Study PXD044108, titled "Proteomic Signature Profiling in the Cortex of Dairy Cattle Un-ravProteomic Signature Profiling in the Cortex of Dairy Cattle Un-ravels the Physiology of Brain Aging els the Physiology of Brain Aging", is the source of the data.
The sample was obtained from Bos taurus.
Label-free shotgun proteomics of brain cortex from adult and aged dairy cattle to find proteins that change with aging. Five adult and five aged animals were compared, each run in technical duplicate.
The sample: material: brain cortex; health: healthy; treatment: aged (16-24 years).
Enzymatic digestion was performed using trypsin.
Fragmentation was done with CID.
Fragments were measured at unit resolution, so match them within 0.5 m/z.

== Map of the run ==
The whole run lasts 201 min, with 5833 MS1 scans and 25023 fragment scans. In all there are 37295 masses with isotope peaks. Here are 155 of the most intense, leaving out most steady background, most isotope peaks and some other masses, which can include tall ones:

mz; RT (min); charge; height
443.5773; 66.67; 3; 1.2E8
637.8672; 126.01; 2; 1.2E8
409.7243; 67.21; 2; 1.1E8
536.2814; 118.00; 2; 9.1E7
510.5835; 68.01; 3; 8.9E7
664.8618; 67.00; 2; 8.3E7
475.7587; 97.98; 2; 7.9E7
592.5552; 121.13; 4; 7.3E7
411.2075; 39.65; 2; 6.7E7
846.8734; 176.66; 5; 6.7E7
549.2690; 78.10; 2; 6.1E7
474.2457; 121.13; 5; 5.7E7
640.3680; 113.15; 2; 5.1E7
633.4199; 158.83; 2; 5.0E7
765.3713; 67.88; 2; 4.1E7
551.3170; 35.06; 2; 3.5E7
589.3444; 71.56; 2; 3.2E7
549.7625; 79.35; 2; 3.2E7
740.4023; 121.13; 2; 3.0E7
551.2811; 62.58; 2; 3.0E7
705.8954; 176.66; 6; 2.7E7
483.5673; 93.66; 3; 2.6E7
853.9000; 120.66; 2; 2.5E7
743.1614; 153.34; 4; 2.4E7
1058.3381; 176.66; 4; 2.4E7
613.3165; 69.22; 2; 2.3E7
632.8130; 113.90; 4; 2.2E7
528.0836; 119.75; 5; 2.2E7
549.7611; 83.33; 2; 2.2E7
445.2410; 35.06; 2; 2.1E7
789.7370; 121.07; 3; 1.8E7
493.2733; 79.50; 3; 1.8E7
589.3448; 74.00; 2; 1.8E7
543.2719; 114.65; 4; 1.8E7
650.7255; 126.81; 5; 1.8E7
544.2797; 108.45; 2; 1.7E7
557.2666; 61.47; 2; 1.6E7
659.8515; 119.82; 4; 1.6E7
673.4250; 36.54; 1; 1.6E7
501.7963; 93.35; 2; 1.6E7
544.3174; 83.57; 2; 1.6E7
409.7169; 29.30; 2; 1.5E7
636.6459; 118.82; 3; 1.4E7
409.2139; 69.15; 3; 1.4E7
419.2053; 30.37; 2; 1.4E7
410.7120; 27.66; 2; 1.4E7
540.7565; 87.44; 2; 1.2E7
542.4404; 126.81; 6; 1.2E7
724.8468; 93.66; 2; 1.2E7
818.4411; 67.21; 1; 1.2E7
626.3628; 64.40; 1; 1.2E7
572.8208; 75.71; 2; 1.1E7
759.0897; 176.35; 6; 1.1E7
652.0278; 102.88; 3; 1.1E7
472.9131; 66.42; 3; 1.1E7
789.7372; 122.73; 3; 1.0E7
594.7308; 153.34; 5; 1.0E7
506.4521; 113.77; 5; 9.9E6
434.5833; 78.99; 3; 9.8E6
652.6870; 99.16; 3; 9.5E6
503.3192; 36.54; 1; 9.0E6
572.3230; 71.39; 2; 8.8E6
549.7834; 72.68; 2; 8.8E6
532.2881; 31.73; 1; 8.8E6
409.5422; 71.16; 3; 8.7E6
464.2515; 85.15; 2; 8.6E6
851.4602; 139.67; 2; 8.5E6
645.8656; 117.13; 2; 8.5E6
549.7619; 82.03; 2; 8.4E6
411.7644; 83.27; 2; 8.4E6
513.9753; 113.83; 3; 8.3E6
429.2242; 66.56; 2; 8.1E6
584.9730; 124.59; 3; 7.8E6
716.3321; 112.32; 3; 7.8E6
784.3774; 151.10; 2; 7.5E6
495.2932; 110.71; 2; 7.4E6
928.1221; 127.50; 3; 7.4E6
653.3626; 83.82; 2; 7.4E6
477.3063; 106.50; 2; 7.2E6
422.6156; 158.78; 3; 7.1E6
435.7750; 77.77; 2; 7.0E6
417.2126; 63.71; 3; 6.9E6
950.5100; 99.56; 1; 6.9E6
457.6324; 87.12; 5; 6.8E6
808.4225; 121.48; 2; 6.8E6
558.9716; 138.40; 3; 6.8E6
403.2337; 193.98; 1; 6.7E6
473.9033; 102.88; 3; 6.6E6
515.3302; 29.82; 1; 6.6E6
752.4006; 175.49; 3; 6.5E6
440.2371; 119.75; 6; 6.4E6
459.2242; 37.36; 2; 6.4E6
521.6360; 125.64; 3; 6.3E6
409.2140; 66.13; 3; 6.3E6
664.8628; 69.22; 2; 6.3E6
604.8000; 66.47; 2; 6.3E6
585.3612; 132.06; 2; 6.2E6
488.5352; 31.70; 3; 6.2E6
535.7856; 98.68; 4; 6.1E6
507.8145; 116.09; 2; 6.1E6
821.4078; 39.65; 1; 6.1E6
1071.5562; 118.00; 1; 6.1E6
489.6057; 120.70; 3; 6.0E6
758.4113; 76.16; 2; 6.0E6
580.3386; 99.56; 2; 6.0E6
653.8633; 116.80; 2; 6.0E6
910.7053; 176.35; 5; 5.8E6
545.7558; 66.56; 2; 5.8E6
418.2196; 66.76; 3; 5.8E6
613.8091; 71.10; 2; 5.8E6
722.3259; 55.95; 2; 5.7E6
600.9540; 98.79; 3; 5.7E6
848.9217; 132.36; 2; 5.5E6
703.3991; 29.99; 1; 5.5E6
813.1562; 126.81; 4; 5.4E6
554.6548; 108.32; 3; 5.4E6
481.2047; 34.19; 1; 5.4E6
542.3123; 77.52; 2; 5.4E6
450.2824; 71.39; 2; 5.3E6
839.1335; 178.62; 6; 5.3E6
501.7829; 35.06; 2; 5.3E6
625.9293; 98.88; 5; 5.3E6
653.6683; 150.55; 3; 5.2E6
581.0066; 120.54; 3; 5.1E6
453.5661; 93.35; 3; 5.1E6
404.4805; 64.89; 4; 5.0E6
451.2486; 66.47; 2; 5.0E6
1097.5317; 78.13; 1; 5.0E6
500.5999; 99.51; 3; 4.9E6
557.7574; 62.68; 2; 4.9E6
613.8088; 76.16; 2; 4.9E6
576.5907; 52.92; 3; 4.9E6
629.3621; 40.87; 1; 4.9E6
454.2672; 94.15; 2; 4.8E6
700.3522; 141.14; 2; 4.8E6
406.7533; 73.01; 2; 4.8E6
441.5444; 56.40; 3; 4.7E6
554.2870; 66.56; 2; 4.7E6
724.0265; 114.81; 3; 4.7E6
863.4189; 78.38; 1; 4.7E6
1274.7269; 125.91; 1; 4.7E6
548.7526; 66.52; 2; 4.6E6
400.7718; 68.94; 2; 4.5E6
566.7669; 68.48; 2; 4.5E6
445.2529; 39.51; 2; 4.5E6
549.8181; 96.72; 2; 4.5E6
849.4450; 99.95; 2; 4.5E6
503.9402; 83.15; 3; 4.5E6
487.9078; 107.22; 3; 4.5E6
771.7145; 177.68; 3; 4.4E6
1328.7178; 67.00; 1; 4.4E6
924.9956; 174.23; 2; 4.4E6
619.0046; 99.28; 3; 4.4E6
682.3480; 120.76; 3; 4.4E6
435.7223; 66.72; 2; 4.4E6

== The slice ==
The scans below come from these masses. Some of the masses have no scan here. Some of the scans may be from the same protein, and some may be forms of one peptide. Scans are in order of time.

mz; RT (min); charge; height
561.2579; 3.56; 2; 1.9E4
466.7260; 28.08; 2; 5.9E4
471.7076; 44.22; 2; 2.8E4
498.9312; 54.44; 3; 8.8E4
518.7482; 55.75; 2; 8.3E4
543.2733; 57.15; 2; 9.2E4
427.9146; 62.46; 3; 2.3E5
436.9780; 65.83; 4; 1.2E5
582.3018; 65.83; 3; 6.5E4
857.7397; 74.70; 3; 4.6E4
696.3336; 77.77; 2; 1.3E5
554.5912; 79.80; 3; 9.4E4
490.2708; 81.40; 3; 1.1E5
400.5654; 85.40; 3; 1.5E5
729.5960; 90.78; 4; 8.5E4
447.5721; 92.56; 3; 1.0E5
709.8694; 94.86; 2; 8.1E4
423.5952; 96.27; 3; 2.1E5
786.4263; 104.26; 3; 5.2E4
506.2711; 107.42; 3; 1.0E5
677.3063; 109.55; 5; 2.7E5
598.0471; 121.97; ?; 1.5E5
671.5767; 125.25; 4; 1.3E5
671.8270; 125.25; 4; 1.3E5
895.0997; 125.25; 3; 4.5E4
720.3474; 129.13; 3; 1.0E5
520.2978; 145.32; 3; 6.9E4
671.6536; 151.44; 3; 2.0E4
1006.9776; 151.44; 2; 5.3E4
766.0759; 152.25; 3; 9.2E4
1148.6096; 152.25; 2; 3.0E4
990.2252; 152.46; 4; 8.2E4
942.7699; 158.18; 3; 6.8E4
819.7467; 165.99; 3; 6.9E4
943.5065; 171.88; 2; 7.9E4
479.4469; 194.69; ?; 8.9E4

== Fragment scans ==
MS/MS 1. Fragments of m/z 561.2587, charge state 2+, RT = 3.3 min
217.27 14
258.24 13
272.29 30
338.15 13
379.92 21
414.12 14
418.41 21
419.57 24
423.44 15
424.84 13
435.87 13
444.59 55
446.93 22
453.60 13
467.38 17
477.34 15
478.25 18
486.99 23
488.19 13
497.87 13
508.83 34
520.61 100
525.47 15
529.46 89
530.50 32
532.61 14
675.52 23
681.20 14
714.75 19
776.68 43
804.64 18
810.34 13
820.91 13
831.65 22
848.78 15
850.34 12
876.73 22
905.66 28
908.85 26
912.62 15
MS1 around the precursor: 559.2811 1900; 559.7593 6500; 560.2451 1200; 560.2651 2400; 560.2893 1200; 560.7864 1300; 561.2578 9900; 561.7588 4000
First choice: SEETKENER
Estimated probability: 90%
What each peak is: 217.27 -> b2+; 418.41 -> y3+; 444.59 -> y7-H2O++; 453.60 -> y7++; 675.52 -> y5+; 776.68 -> y6+; 905.66 -> y7+

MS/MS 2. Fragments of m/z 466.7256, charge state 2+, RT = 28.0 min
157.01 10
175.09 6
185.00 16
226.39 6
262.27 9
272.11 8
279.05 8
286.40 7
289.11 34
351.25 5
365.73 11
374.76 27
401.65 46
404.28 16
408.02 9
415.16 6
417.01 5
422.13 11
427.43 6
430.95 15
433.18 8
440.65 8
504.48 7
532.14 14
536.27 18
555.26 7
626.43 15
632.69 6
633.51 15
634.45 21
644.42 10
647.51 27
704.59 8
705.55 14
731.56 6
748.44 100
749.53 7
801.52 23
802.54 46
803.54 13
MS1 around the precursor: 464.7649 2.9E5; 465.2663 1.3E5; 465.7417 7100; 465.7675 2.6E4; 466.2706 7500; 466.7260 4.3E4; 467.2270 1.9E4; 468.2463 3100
First choice: AITDQDNR
Estimated probability: 99%
What each peak is: 175.09 -> y1+; 185.00 -> b2+; 286.40 -> b3+; 289.11 -> y2+; 374.76 -> y6++; 404.28 -> y3+; 532.14 -> y4+; 626.43 -> b6-H2O+; 644.42 -> b6+; 647.51 -> y5+; 731.56 -> y6-NH3+; 748.44 -> y6+; 749.53 -> y6+ isotope

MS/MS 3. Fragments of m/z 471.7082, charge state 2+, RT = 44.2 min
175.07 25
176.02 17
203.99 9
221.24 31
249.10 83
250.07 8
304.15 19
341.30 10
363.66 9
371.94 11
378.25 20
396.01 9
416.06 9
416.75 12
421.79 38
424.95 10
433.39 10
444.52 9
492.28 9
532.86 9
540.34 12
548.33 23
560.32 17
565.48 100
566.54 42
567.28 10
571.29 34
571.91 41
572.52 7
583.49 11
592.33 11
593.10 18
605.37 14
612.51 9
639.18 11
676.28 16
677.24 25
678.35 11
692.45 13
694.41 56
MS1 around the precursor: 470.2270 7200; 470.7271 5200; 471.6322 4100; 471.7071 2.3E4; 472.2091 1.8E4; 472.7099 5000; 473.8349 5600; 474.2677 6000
First choice: (-17.03)-QHENFER
Estimated probability: 99%
What each peak is: 175.07 -> y1+; 221.24 -> a2+; 249.10 -> b2+; 304.15 -> y2+; 378.25 -> b3+; 492.28 -> b4+; 565.48 -> y4+; 566.54 -> y4+ isotope; 639.18 -> b5+; 676.28 -> y5-H2O+; 694.41 -> y5+

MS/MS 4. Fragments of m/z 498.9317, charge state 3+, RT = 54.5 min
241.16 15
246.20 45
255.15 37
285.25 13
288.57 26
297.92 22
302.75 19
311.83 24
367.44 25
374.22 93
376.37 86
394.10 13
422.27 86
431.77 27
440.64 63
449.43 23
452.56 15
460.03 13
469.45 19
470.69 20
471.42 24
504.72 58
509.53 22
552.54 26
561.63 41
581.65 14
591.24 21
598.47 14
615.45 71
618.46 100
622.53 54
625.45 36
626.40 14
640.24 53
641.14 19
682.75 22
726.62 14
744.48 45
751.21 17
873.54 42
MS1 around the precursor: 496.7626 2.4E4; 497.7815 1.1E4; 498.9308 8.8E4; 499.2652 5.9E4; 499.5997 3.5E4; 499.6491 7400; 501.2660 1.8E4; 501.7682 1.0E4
First choice: RQHSLEEQIQAR
Estimated probability: 99%
What each peak is: 246.20 -> y2+; 255.15 -> b4++; 285.25 -> b2+; 311.83 -> b5++; 367.44 -> b6-H2O++; 374.22 -> y3+; 376.37 -> b6++; 422.27 -> b3+; 431.77 -> b7-H2O++; 469.45 -> y4-H2O+; 504.72 -> b8++; 552.54 -> b9-H2O++; 561.63 -> b9++; 615.45 -> y5+; 622.53 -> b5+; 625.45 -> b10++; 744.48 -> y6+; 873.54 -> y7+

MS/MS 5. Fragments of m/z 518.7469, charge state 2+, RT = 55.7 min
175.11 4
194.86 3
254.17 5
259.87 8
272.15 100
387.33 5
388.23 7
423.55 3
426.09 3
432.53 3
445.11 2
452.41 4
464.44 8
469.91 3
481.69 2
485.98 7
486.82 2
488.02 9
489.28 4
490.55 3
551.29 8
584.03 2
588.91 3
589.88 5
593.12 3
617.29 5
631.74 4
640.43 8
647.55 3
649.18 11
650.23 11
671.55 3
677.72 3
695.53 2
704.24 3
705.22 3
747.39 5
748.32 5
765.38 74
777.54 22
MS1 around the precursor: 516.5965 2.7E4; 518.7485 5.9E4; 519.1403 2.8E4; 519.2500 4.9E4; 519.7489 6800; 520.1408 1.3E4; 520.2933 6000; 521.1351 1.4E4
First choice: MQQYVDPR
Estimated probability: 99%
What each peak is: 175.11 -> y1+; 254.17 -> y2-H2O+; 272.15 -> y2+; 387.33 -> y3+; 388.23 -> b3+; 551.29 -> b4+; 649.18 -> y5+; 650.23 -> b5+; 747.39 -> b6-H2O+; 765.38 -> b6+; 777.54 -> y6+

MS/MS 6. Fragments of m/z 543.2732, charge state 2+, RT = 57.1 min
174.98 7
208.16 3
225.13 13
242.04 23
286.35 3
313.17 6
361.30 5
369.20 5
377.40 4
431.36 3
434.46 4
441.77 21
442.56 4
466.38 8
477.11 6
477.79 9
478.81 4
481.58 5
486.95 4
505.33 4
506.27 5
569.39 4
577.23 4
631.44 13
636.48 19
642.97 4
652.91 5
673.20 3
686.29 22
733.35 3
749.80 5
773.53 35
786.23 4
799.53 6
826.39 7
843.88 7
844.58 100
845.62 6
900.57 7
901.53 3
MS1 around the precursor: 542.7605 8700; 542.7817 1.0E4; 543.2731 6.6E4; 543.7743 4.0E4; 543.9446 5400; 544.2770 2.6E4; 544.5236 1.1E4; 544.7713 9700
First choice: LQASYGYQR
Estimated probability: 99%
What each peak is: 174.98 -> y1+; 225.13 -> b2-NH3+; 242.04 -> b2+; 313.17 -> b3+; 466.38 -> y3+; 477.79 -> y8-H2O++; 486.95 -> y8++; 506.27 -> y4-NH3+; 686.29 -> y5+; 773.53 -> y6+; 826.39 -> y7-H2O+; 844.58 -> y7+; 845.62 -> y7+ isotope

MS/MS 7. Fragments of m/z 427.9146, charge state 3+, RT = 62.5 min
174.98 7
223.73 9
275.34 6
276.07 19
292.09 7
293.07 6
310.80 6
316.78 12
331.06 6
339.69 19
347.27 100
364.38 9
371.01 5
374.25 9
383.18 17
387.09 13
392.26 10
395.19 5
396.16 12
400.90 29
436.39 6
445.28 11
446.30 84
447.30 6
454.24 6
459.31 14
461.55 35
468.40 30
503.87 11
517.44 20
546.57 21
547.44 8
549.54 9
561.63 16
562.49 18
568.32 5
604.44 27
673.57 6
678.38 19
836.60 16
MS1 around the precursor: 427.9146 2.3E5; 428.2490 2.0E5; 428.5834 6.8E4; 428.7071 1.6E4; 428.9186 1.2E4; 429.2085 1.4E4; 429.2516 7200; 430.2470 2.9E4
First choice: KHGLLESAVATR
Estimated probability: 99%
What each peak is: 223.73 -> y4++; 275.34 -> b5++; 276.07 -> y2+; 339.69 -> b6++; 347.27 -> y3+; 374.25 -> b7-H2O++; 383.18 -> b7++; 436.39 -> b4+; 446.30 -> y4+; 447.30 -> y4+ isotope; 459.31 -> b9-H2O++; 468.40 -> b9++; 503.87 -> b10++; 517.44 -> y5+; 549.54 -> b5+; 568.32 -> y11-H2O++; 604.44 -> y6+; 678.38 -> b6+; 836.60 -> b8+

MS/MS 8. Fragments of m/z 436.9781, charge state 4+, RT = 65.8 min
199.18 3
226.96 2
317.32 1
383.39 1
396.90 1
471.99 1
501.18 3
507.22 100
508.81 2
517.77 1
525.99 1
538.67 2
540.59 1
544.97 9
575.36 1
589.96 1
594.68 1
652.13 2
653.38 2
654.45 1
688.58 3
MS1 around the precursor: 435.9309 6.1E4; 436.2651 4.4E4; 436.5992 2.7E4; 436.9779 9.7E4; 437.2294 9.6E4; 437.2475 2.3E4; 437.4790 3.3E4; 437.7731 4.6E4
First choice: LISEDHYAKEEIAAR
Estimated probability: 99%
What each peak is: 199.18 -> a2+; 507.22 -> y13+++; 544.97 -> y14+++; 688.58 -> y6+

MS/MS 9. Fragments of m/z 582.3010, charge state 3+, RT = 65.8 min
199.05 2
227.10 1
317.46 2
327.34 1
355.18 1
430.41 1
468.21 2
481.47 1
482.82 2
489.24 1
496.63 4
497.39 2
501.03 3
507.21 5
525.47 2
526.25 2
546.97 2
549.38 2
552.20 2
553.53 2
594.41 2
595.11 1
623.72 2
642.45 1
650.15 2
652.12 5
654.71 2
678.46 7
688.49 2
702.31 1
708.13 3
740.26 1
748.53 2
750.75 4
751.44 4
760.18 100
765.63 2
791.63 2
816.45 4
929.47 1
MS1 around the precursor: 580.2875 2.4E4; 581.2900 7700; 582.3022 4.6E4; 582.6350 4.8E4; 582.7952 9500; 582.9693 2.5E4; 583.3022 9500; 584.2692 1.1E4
First choice: LISEDHYAKEEIAAR
Estimated probability: 99%
What each peak is: 507.21 -> y13+++; 652.12 -> y11++; 688.49 -> y6+; 750.75 -> b13++; 760.18 -> y13++

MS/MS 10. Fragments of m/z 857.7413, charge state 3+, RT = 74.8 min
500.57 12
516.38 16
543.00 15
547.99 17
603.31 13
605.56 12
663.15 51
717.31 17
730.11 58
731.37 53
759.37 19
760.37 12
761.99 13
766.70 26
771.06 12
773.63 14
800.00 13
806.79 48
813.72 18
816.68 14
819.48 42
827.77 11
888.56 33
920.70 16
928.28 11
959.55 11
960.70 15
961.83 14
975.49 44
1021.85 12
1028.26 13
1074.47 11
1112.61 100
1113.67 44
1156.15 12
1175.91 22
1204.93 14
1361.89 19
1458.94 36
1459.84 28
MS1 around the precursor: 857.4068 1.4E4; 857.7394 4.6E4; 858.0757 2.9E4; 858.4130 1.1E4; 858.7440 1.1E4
First choice: DTADRLSESHPDATDDLQSQQLK picked at isotope +1
Estimated probability: 99%
What each peak is: 516.38 -> y4+; 603.31 -> y5+; 605.56 -> b11++; 663.15 -> b12++; 730.11 -> y13++; 731.37 -> y6+; 759.37 -> b7+; 760.37 -> b7+ isotope; 761.99 -> y20+++; 806.79 -> b15++; 819.48 -> y22+++; 888.56 -> b8+; 920.70 -> b17++; 959.55 -> y8+; 975.49 -> b9+; 1028.26 -> b19++; 1074.47 -> y9+; 1112.61 -> b10+; 1113.67 -> b10+ isotope; 1156.15 -> b21++; 1175.91 -> y10+; 1361.89 -> y12+; 1458.94 -> y13+; 1459.84 -> y13+ isotope

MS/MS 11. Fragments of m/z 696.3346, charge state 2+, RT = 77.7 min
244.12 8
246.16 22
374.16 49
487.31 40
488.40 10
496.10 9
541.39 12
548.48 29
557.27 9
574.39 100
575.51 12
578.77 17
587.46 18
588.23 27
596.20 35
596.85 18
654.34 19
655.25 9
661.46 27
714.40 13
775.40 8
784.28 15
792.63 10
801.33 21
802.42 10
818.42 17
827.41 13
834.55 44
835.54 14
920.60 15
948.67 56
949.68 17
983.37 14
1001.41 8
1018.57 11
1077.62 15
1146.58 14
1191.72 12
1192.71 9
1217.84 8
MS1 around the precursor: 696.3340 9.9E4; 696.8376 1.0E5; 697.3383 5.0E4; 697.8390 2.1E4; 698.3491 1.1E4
First choice: SLNENMESLQAR
Estimated probability: 99%
What each peak is: 246.16 -> y2+; 374.16 -> y3+; 487.31 -> y4+; 488.40 -> y4+ isotope; 541.39 -> b5-NH3+; 557.27 -> y5-NH3+; 574.39 -> y5+; 575.51 -> y5+ isotope; 596.20 -> y10++; 801.33 -> b7-NH3+; 802.42 -> b7-NH3+ isotope; 818.42 -> b7+; 834.55 -> y7+; 835.54 -> y7+ isotope; 948.67 -> y8+; 949.68 -> y8+ isotope; 1001.41 -> b9-NH3+; 1018.57 -> b9+; 1077.62 -> y9+; 1146.58 -> b10+; 1191.72 -> y10+; 1192.71 -> y10+ isotope; 1217.84 -> b11+

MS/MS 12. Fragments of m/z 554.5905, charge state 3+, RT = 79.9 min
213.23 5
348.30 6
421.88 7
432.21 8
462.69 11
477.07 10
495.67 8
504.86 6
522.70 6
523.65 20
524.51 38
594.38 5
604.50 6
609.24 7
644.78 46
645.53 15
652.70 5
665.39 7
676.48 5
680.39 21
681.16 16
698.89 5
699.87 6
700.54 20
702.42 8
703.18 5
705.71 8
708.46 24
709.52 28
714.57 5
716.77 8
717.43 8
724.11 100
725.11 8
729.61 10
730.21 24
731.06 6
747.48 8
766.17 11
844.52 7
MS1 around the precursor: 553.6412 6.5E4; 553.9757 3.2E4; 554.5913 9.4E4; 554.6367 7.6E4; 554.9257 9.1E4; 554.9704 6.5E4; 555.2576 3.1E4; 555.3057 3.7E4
First choice: MIEEGHFAAEDVASR
Estimated probability: 99%
What each peak is: 432.21 -> y4+; 644.78 -> y12++; 665.39 -> b12++; 676.48 -> y6+; 709.52 -> y13++; 747.48 -> y7+; 766.17 -> y14++; 844.52 -> b7+

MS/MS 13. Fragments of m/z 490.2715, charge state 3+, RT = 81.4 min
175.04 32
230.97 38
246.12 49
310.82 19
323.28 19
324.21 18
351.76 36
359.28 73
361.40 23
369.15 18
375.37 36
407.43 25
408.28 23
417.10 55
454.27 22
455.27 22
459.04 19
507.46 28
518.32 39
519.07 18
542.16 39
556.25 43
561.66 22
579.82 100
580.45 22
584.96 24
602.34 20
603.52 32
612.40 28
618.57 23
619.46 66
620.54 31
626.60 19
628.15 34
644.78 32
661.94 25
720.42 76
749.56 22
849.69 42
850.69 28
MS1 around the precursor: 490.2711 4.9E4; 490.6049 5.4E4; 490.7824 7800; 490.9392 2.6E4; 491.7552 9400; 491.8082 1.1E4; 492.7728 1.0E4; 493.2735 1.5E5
First choice: KHQLLETEMLAR
Estimated probability: 99%
What each peak is: 175.04 -> y1+; 246.12 -> y2+; 359.28 -> y3+; 375.37 -> b6++; 507.46 -> b4+; 556.25 -> b9++; 603.52 -> b10-H2O++ or b5-NH3+; 612.40 -> b10++; 619.46 -> y5+; 661.94 -> y11-H2O++; 720.42 -> y6+; 749.56 -> b6+; 849.69 -> y7+

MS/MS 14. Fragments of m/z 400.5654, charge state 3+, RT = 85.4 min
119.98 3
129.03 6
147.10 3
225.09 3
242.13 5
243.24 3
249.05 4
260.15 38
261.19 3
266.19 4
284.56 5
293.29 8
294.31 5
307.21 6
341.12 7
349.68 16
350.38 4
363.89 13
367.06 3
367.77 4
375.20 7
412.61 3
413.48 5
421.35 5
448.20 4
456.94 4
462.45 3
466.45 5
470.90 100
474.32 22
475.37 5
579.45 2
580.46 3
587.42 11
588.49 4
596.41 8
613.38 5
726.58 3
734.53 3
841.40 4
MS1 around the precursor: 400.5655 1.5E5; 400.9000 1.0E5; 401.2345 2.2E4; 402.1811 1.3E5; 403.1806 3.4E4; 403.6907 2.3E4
First choice: KHEAFLVDLK
Estimated probability: 99%
What each peak is: 147.10 -> y1+; 260.15 -> y2+; 266.19 -> b2+; 307.21 -> b5++; 363.89 -> b6++; 367.77 -> y6++; 375.20 -> y3+; 413.48 -> b7++; 470.90 -> b8++; 474.32 -> y4+; 475.37 -> y4+ isotope; 587.42 -> y5+; 588.49 -> y5+ isotope; 596.41 -> b5-NH3+; 613.38 -> b5+; 734.53 -> y6+

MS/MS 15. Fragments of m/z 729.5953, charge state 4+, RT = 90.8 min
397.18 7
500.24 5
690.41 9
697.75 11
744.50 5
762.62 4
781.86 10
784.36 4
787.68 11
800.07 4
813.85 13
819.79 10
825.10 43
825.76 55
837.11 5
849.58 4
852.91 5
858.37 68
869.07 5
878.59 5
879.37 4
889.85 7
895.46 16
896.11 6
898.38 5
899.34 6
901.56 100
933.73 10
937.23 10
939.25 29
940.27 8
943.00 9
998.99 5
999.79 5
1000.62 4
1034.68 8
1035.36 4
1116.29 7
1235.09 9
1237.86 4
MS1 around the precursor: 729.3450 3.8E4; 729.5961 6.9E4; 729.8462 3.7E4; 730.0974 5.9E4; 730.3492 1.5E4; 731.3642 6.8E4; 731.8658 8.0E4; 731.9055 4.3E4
First choice: VNEVNQYANEC(+57.02)AEEKHPELPSIESK picked at isotope +1
Estimated probability: 70%
What each peak is: 500.24 -> y9++; 690.41 -> y18+++; 697.75 -> y12++; 744.50 -> y19+++; 813.85 -> b21+++; 825.10 -> y21+++; 825.76 -> b14++; 858.37 -> y22+++; 889.85 -> b15++; 895.46 -> y23-H2O+++ or y23-NH3+++; 901.56 -> y23+++ or b8-NH3+; 939.25 -> y24+++; 998.99 -> y17++; 1034.68 -> y18++; 1116.29 -> y19++

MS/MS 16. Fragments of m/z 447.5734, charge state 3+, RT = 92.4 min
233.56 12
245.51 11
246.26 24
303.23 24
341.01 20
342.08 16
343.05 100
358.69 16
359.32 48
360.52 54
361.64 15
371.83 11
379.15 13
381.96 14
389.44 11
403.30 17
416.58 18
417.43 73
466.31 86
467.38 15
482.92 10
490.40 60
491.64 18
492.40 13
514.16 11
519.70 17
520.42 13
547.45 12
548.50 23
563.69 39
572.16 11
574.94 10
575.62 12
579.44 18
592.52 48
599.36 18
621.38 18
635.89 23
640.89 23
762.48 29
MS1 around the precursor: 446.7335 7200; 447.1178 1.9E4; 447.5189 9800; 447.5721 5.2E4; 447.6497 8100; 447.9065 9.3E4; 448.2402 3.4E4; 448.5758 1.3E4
Relative to scan 13, this peptide measures about 128.09 Da lighter. Shared peaks include that scan's y2+ and y3+. Moved by the same mass, divided by the ion's charge: that scan's b4+ to 379.15 (b3+ here), b6+ to 621.38 (b5+ here), b10++ to 548.50 (b9++ here).
First choice: HQLLETEMLAR
Estimated probability: 99%
What each peak is: 246.26 -> y2+; 359.32 -> y3+; 360.52 -> y6++; 379.15 -> b3+; 417.43 -> b7-H2O++; 482.92 -> b8-H2O++; 490.40 -> y4+; 548.50 -> b9++; 621.38 -> b5+

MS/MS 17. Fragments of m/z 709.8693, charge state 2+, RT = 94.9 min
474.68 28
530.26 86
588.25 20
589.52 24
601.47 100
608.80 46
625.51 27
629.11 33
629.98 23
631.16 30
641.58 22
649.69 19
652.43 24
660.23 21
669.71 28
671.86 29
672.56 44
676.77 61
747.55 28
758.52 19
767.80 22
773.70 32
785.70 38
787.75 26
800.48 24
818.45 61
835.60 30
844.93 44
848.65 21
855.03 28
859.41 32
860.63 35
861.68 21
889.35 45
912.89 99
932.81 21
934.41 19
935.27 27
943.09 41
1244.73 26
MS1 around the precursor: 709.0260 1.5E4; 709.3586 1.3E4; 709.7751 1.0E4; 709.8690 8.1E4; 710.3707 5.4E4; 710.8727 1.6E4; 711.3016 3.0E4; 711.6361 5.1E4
First choice: VFEEELAANQIR
Estimated probability: 99%
What each peak is: 530.26 -> y4+; 601.47 -> y5+; 672.56 -> y6+; 747.55 -> b6+; 785.70 -> y7+; 800.48 -> b7-H2O+; 818.45 -> b7+; 889.35 -> b8+; 1244.73 -> b11+

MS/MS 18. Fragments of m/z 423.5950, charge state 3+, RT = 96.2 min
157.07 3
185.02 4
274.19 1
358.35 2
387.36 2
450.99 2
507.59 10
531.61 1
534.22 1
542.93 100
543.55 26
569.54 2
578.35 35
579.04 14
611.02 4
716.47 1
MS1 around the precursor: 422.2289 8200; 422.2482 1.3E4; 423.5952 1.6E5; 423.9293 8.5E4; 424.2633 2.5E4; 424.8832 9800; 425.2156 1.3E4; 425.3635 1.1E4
First choice: IAAIRDELLVR
Estimated probability: 99%
What each peak is: 185.02 -> b2+; 507.59 -> y8++; 542.93 -> y9++; 578.35 -> y10++

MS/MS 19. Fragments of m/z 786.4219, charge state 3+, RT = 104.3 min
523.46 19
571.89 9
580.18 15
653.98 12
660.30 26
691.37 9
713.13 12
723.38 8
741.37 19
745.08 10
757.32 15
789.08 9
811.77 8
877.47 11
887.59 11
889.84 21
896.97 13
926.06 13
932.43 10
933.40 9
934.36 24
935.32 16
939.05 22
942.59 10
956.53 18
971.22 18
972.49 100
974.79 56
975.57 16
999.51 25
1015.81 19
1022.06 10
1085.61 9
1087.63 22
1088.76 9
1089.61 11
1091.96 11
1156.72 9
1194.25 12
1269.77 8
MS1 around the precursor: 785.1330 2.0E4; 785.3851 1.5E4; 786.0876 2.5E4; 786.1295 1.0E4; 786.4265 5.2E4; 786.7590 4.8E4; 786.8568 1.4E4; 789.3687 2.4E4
First choice: GLRPGVVYEGQLISVQ(+0.98)HYGQR
Estimated probability: 55%
Close rivals: GLRPGVVYEGQLISVQHYGQR picked at isotope +1, 20%; GLRPGVVYEGQ(+0.98)LISVQHYGQR, 15%
What each peak is, taking the likeliest candidate: 580.18 -> b6+; 660.30 -> y5+; 889.84 -> y15++; 939.05 -> y16++; 999.51 -> b18++; 1091.96 -> b20++; 1156.72 -> b11+; 1269.77 -> b12+

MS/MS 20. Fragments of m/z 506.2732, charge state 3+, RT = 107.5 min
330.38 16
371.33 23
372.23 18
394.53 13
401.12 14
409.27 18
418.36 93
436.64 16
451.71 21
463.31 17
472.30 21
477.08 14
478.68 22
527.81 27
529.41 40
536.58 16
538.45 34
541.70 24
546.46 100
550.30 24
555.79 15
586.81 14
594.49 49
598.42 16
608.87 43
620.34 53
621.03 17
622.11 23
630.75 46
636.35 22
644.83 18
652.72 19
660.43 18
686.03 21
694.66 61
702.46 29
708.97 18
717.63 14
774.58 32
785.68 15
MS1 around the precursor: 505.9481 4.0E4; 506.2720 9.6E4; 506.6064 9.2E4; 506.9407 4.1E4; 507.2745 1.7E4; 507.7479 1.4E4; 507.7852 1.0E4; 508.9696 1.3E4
First choice: LKEAWDDLQGLTK
Estimated probability: 99%
What each peak is: 330.38 -> y6++; 371.33 -> b3+; 418.36 -> y4+; 538.45 -> y9++; 546.46 -> y5+; 550.30 -> b9++; 686.03 -> b12++; 702.46 -> y12++; 774.58 -> y7+

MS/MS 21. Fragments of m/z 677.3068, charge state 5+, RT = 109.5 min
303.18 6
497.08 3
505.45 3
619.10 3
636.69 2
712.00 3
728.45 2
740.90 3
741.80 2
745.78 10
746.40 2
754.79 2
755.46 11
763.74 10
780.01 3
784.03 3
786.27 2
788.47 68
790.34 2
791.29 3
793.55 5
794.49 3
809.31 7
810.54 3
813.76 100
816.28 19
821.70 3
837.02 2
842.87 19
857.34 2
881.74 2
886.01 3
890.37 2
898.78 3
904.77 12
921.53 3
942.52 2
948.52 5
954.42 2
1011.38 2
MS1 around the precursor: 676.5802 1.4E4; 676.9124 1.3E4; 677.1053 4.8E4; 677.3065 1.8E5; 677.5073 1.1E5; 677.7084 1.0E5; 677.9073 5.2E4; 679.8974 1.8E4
First choice: MTVAHMWFDNQIHEADTTEDQSGATFDKR picked at isotope +1
Estimated probability: 75%
Close rivals: MTVAHMWFDN(+0.98)QIHEADTTEDQSGATFDKR, 5%
What each peak is, taking the likeliest candidate: 303.18 -> y2+; 505.45 -> y9++; 755.46 -> y20+++; 821.70 -> y15++; 842.87 -> y22+++; 857.34 -> b7+; 886.01 -> y16++; 904.77 -> y23+++

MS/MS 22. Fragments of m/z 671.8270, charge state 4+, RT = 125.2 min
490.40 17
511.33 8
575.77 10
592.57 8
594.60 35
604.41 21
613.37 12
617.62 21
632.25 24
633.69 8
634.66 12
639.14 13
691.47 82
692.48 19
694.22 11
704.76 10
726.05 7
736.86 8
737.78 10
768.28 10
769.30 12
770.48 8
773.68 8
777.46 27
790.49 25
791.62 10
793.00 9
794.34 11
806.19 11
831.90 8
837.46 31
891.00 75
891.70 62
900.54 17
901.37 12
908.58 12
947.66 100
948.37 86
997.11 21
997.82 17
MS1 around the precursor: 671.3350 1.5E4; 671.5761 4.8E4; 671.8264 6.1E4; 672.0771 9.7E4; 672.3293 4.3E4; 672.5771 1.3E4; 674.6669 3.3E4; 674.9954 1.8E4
First choice: LSHPSDAAEIQQMKEDLVSNWER picked at isotope +1
Estimated probability: 98%
What each peak is: 490.40 -> y3+; 511.33 -> b10++; 594.60 -> b16+++; 604.41 -> y4+; 691.47 -> y5+; 692.48 -> y5+ isotope; 768.28 -> y12++; 769.30 -> b14++; 790.49 -> y6+; 791.62 -> y6+ isotope; 831.90 -> y13++; 837.46 -> b22+++; 891.00 -> b16++; 908.58 -> b9+; 947.66 -> b17++; 997.11 -> b18++

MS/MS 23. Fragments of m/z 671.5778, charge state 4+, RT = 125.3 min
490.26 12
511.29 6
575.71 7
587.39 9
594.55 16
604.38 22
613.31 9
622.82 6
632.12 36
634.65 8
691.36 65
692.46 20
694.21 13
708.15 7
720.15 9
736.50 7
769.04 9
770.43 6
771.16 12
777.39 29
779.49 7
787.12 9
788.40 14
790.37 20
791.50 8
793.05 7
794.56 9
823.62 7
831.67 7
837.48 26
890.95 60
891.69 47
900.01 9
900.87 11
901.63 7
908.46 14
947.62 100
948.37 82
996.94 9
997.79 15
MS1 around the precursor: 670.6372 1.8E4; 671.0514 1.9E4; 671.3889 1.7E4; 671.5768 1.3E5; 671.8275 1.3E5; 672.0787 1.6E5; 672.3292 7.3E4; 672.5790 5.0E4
First choice: LSHPSDAAEIQQMKEDLVSNWER
Estimated probability: 99%
What each peak is: 490.26 -> y3+; 511.29 -> b10++; 604.38 -> y4+; 632.12 -> b17+++; 691.36 -> y5+; 692.46 -> y5+ isotope; 769.04 -> b14++; 779.49 -> b8+; 790.37 -> y6+; 791.50 -> y6+ isotope; 890.95 -> b16++; 908.46 -> b9+; 947.62 -> b17++; 996.94 -> b18++

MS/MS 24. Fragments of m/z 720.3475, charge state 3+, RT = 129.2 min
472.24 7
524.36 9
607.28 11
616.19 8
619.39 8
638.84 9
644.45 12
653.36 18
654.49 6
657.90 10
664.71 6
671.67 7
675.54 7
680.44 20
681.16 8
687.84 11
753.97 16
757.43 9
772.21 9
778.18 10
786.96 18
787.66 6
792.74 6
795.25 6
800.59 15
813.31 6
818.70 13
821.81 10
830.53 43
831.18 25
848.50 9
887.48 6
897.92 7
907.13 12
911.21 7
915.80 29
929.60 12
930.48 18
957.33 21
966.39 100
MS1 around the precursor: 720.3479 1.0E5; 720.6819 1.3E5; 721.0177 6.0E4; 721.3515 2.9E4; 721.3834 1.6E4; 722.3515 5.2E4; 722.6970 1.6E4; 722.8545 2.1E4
First choice: DITGLSEETRQEFETTFR
Estimated probability: 99%
What each peak is: 524.36 -> y4+; 616.19 -> b11++; 653.36 -> y5+; 654.49 -> y5+ isotope; 657.90 -> y10++; 680.44 -> b12++; 753.97 -> b13++; 786.96 -> y12++; 800.59 -> y6+; 818.70 -> b14++; 830.53 -> y13++; 915.80 -> y15++; 929.60 -> y7+; 966.39 -> y16++

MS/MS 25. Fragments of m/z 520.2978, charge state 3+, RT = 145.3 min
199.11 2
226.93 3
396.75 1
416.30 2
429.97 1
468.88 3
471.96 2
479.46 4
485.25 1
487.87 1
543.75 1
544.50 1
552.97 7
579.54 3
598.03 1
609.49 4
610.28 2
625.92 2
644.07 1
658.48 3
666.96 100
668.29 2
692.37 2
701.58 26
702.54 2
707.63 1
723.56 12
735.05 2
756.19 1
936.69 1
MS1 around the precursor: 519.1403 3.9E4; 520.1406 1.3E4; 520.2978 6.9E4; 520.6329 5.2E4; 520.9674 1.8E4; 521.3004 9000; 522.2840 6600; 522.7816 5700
First choice: LIDLFHLYQIQR
Estimated probability: 99%
What each peak is: 199.11 -> a2+; 479.46 -> y7++; 552.97 -> y8++; 609.49 -> y9++; 666.96 -> y10++; 723.56 -> y11++

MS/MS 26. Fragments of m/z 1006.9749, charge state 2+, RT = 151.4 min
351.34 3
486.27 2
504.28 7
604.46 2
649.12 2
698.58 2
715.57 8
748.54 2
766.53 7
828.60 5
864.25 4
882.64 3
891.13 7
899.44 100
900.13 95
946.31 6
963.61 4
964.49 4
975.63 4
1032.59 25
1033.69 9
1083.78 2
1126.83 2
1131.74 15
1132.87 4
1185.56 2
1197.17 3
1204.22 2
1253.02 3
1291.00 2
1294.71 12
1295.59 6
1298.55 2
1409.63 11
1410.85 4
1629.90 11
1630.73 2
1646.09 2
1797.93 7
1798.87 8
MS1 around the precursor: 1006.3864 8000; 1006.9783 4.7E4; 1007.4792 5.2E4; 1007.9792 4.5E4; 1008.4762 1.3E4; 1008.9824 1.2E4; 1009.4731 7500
First choice: SQPAGYDYVGFINSYFGK
Estimated probability: 99%
What each peak is: 351.34 -> y3+; 604.46 -> b6+; 715.57 -> y6+; 828.60 -> y7+; 882.64 -> b8+; 899.44 -> y16++; 964.49 -> b9-NH3+; 975.63 -> y8+; 1032.59 -> y9+; 1033.69 -> y9+ isotope; 1131.74 -> y10+; 1132.87 -> y10+ isotope; 1185.56 -> b11+; 1294.71 -> y11+; 1295.59 -> y11+ isotope; 1409.63 -> y12+; 1629.90 -> y14+; 1630.73 -> y14+ isotope; 1797.93 -> y16+; 1798.87 -> y16+ isotope

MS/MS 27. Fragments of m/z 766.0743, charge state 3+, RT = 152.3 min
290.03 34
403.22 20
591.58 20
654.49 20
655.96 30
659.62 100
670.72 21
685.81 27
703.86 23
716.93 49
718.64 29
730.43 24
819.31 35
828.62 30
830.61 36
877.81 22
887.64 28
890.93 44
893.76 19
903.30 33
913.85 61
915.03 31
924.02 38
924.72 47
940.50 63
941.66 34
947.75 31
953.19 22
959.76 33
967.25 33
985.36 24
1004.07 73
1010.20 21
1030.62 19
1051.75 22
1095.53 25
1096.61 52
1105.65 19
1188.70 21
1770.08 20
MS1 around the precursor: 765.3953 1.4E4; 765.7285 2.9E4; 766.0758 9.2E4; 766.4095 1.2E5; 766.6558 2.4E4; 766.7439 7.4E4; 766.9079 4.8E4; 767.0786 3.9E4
First choice: TALINADELPIDVTGGEALLDR
Estimated probability: 90%
What each peak is: 290.03 -> y2+; 403.22 -> y3+; 828.62 -> b8+; 830.61 -> y8+; 890.93 -> b18++; 947.75 -> b19++; 1004.07 -> b20++; 1030.62 -> y10+

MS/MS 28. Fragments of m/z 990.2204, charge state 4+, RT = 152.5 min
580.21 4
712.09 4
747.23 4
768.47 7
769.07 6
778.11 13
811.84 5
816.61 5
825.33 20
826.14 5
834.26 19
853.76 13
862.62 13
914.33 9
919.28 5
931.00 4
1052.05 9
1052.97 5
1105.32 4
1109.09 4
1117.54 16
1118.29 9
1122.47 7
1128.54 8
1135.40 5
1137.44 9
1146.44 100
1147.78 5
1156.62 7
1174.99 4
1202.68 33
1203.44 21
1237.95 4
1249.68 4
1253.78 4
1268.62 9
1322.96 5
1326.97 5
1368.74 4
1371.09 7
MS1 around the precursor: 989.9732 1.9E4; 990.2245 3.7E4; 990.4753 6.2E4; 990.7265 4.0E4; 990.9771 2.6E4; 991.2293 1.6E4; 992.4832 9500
First choice: HLIQTPSGC(+57.02)GEQNMIGMTPTVIAVHYLDSTDQWEK picked at isotope +1
Estimated probability: 15%
Close rivals: HLIQTPSGC(+57.02)GEQNMIGMTPTVIAVHYLDSTDQ(+0.98)WEK, 15%; HLIQTPSGC(+57.02)GEQN(+0.98)MIGMTPTVIAVHYLDSTDQWEK, 10%; HLIQTPSGC(+57.02)GEQ(+0.98)NMIGMTPTVIAVHYLDSTDQWEK, 5%
What each peak is, taking the likeliest candidate: 834.26 -> b8+ or b15++; 862.62 -> b16++; 1052.05 -> y18++; 1117.54 -> y19++; 1137.44 -> y20-H2O++ or y20-NH3++; 1146.44 -> y20++; 1202.68 -> y21++

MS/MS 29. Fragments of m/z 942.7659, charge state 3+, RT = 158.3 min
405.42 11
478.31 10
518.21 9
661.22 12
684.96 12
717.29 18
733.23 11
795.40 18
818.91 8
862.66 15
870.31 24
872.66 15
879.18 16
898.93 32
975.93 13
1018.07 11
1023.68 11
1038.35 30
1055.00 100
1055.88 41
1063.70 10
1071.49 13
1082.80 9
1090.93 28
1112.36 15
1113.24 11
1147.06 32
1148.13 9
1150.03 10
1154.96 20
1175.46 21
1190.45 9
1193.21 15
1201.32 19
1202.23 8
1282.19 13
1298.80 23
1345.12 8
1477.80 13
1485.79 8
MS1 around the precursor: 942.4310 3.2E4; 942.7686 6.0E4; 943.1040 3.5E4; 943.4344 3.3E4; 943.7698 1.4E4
First choice: ADMEAQAPAFQAFEDFGTDLTISGHR picked at isotope +1
Estimated probability: 30%
Close rivals: ADMEAQAPAFQ(+0.98)AFEDFGTDLTISGHR, 25%
What each peak is, taking the likeliest candidate: 518.21 -> b5+; 717.29 -> b7+; 1055.00 -> y19++; 1090.93 -> y20++; 1154.96 -> y21++; 1190.45 -> y22++

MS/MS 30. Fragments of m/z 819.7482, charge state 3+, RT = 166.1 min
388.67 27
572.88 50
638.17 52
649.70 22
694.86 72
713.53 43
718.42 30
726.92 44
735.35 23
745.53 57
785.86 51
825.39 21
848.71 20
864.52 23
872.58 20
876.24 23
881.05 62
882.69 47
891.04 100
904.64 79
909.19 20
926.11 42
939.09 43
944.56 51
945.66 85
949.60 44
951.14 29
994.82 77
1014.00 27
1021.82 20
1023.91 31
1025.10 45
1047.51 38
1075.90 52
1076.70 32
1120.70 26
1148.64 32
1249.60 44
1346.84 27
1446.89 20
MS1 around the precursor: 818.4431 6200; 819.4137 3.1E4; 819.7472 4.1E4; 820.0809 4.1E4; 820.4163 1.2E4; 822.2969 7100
First choice: no confident match

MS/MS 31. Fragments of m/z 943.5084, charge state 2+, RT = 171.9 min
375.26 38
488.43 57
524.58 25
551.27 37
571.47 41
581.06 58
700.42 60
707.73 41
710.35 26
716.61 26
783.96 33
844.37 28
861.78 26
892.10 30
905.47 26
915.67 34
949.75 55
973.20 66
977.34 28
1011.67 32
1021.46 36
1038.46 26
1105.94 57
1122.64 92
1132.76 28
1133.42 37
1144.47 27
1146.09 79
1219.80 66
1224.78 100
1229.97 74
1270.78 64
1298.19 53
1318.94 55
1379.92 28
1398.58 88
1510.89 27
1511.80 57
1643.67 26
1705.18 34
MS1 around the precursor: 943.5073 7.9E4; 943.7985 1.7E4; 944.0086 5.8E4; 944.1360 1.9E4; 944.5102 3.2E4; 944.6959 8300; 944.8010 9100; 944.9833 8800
First choice: IEDLGESLEEALVLDLK
Estimated probability: 50%
What each peak is: 375.26 -> y3+; 488.43 -> y4+; 700.42 -> y6+; 716.61 -> a7+; 1229.97 -> y11+; 1398.58 -> b13+; 1510.89 -> y14-H2O+; 1511.80 -> b14+; 1643.67 -> y15+

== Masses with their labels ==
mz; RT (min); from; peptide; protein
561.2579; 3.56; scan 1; SEETKENER; C3
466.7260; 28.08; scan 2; AITDQDNR; SPTA1
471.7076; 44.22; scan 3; (-17.03)-QHENFER; SPTA1
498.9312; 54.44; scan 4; RQHSLEEQIQAR; SPTA1
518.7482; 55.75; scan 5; MQQYVDPR; SPTA1
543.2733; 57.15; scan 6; LQASYGYQR; SPTA1
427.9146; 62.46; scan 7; KHGLLESAVATR; SPTA1
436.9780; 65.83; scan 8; LISEDHYAKEEIAAR; SPTA1
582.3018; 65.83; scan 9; LISEDHYAKEEIAAR; SPTA1
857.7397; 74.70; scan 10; DTADRLSESHPDATDDLQSQQLK picked at isotope +1; SPTA1
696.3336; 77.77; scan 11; SLNENMESLQAR; SPTA1
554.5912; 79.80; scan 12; MIEEGHFAAEDVASR; SPTA1
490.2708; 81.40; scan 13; KHQLLETEMLAR; SPTA1
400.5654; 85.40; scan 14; KHEAFLVDLK; SPTA1
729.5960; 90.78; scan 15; VNEVNQYANEC(+57.02)AEEKHPELPSIESK picked at isotope +1 (uncertain); SPTA1, if the peptide is right
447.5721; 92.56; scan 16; HQLLETEMLAR; SPTA1
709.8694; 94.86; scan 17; VFEEELAANQIR; SPTA1
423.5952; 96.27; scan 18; IAAIRDELLVR; SPTA1
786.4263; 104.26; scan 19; GLRPGVVYEGQLISVQ(+0.98)HYGQR (modification uncertain); FN1
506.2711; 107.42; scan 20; LKEAWDDLQGLTK; SPTA1
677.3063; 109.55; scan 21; MTVAHMWFDNQIHEADTTEDQSGATFDKR picked at isotope +1 (uncertain); ATP1A2
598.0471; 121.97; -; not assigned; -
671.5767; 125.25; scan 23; LSHPSDAAEIQQMKEDLVSNWER; SPTA1
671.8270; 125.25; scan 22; LSHPSDAAEIQQMKEDLVSNWER picked at isotope +1; SPTA1
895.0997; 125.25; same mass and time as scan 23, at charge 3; LSHPSDAAEIQQMKEDLVSNWER; SPTA1
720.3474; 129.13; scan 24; DITGLSEETRQEFETTFR; SPTA1
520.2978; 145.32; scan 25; LIDLFHLYQIQR; a variant or close relative of SPTA1
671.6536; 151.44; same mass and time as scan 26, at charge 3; SQPAGYDYVGFINSYFGK; SPTA1
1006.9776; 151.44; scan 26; SQPAGYDYVGFINSYFGK; SPTA1
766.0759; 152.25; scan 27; TALINADELPIDVTGGEALLDR; SPTA1
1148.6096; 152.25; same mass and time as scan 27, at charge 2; TALINADELPIDVTGGEALLDR; SPTA1
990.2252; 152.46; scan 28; HLIQTPSGC(+57.02)GEQNMIGMTPTVIAVHYLDSTDQWEK picked at isotope +1 (only a guess); C3, if the peptide is right
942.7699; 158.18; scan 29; ADMEAQAPAFQAFEDFGTDLTISGHR picked at isotope +1 (only a guess); SPTA1, if the peptide is right
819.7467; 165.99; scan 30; not assigned; -
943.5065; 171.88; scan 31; IEDLGESLEEALVLDLK (uncertain); SPTA1, if the peptide is right
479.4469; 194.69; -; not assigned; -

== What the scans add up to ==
- Scans 2, 3, 4, 5, 6, 7, 8, 9, 10, 11, 12, 13, 14, 16, 17, 18, 20, 22, 23, 24, 25, 26 and 27: 21 peptides of Spectrin alpha chain, erythrocytic 1 (SPTA1, F1MMQ8) or of its close relatives. Scans 15, 29 and 31 may belong here too.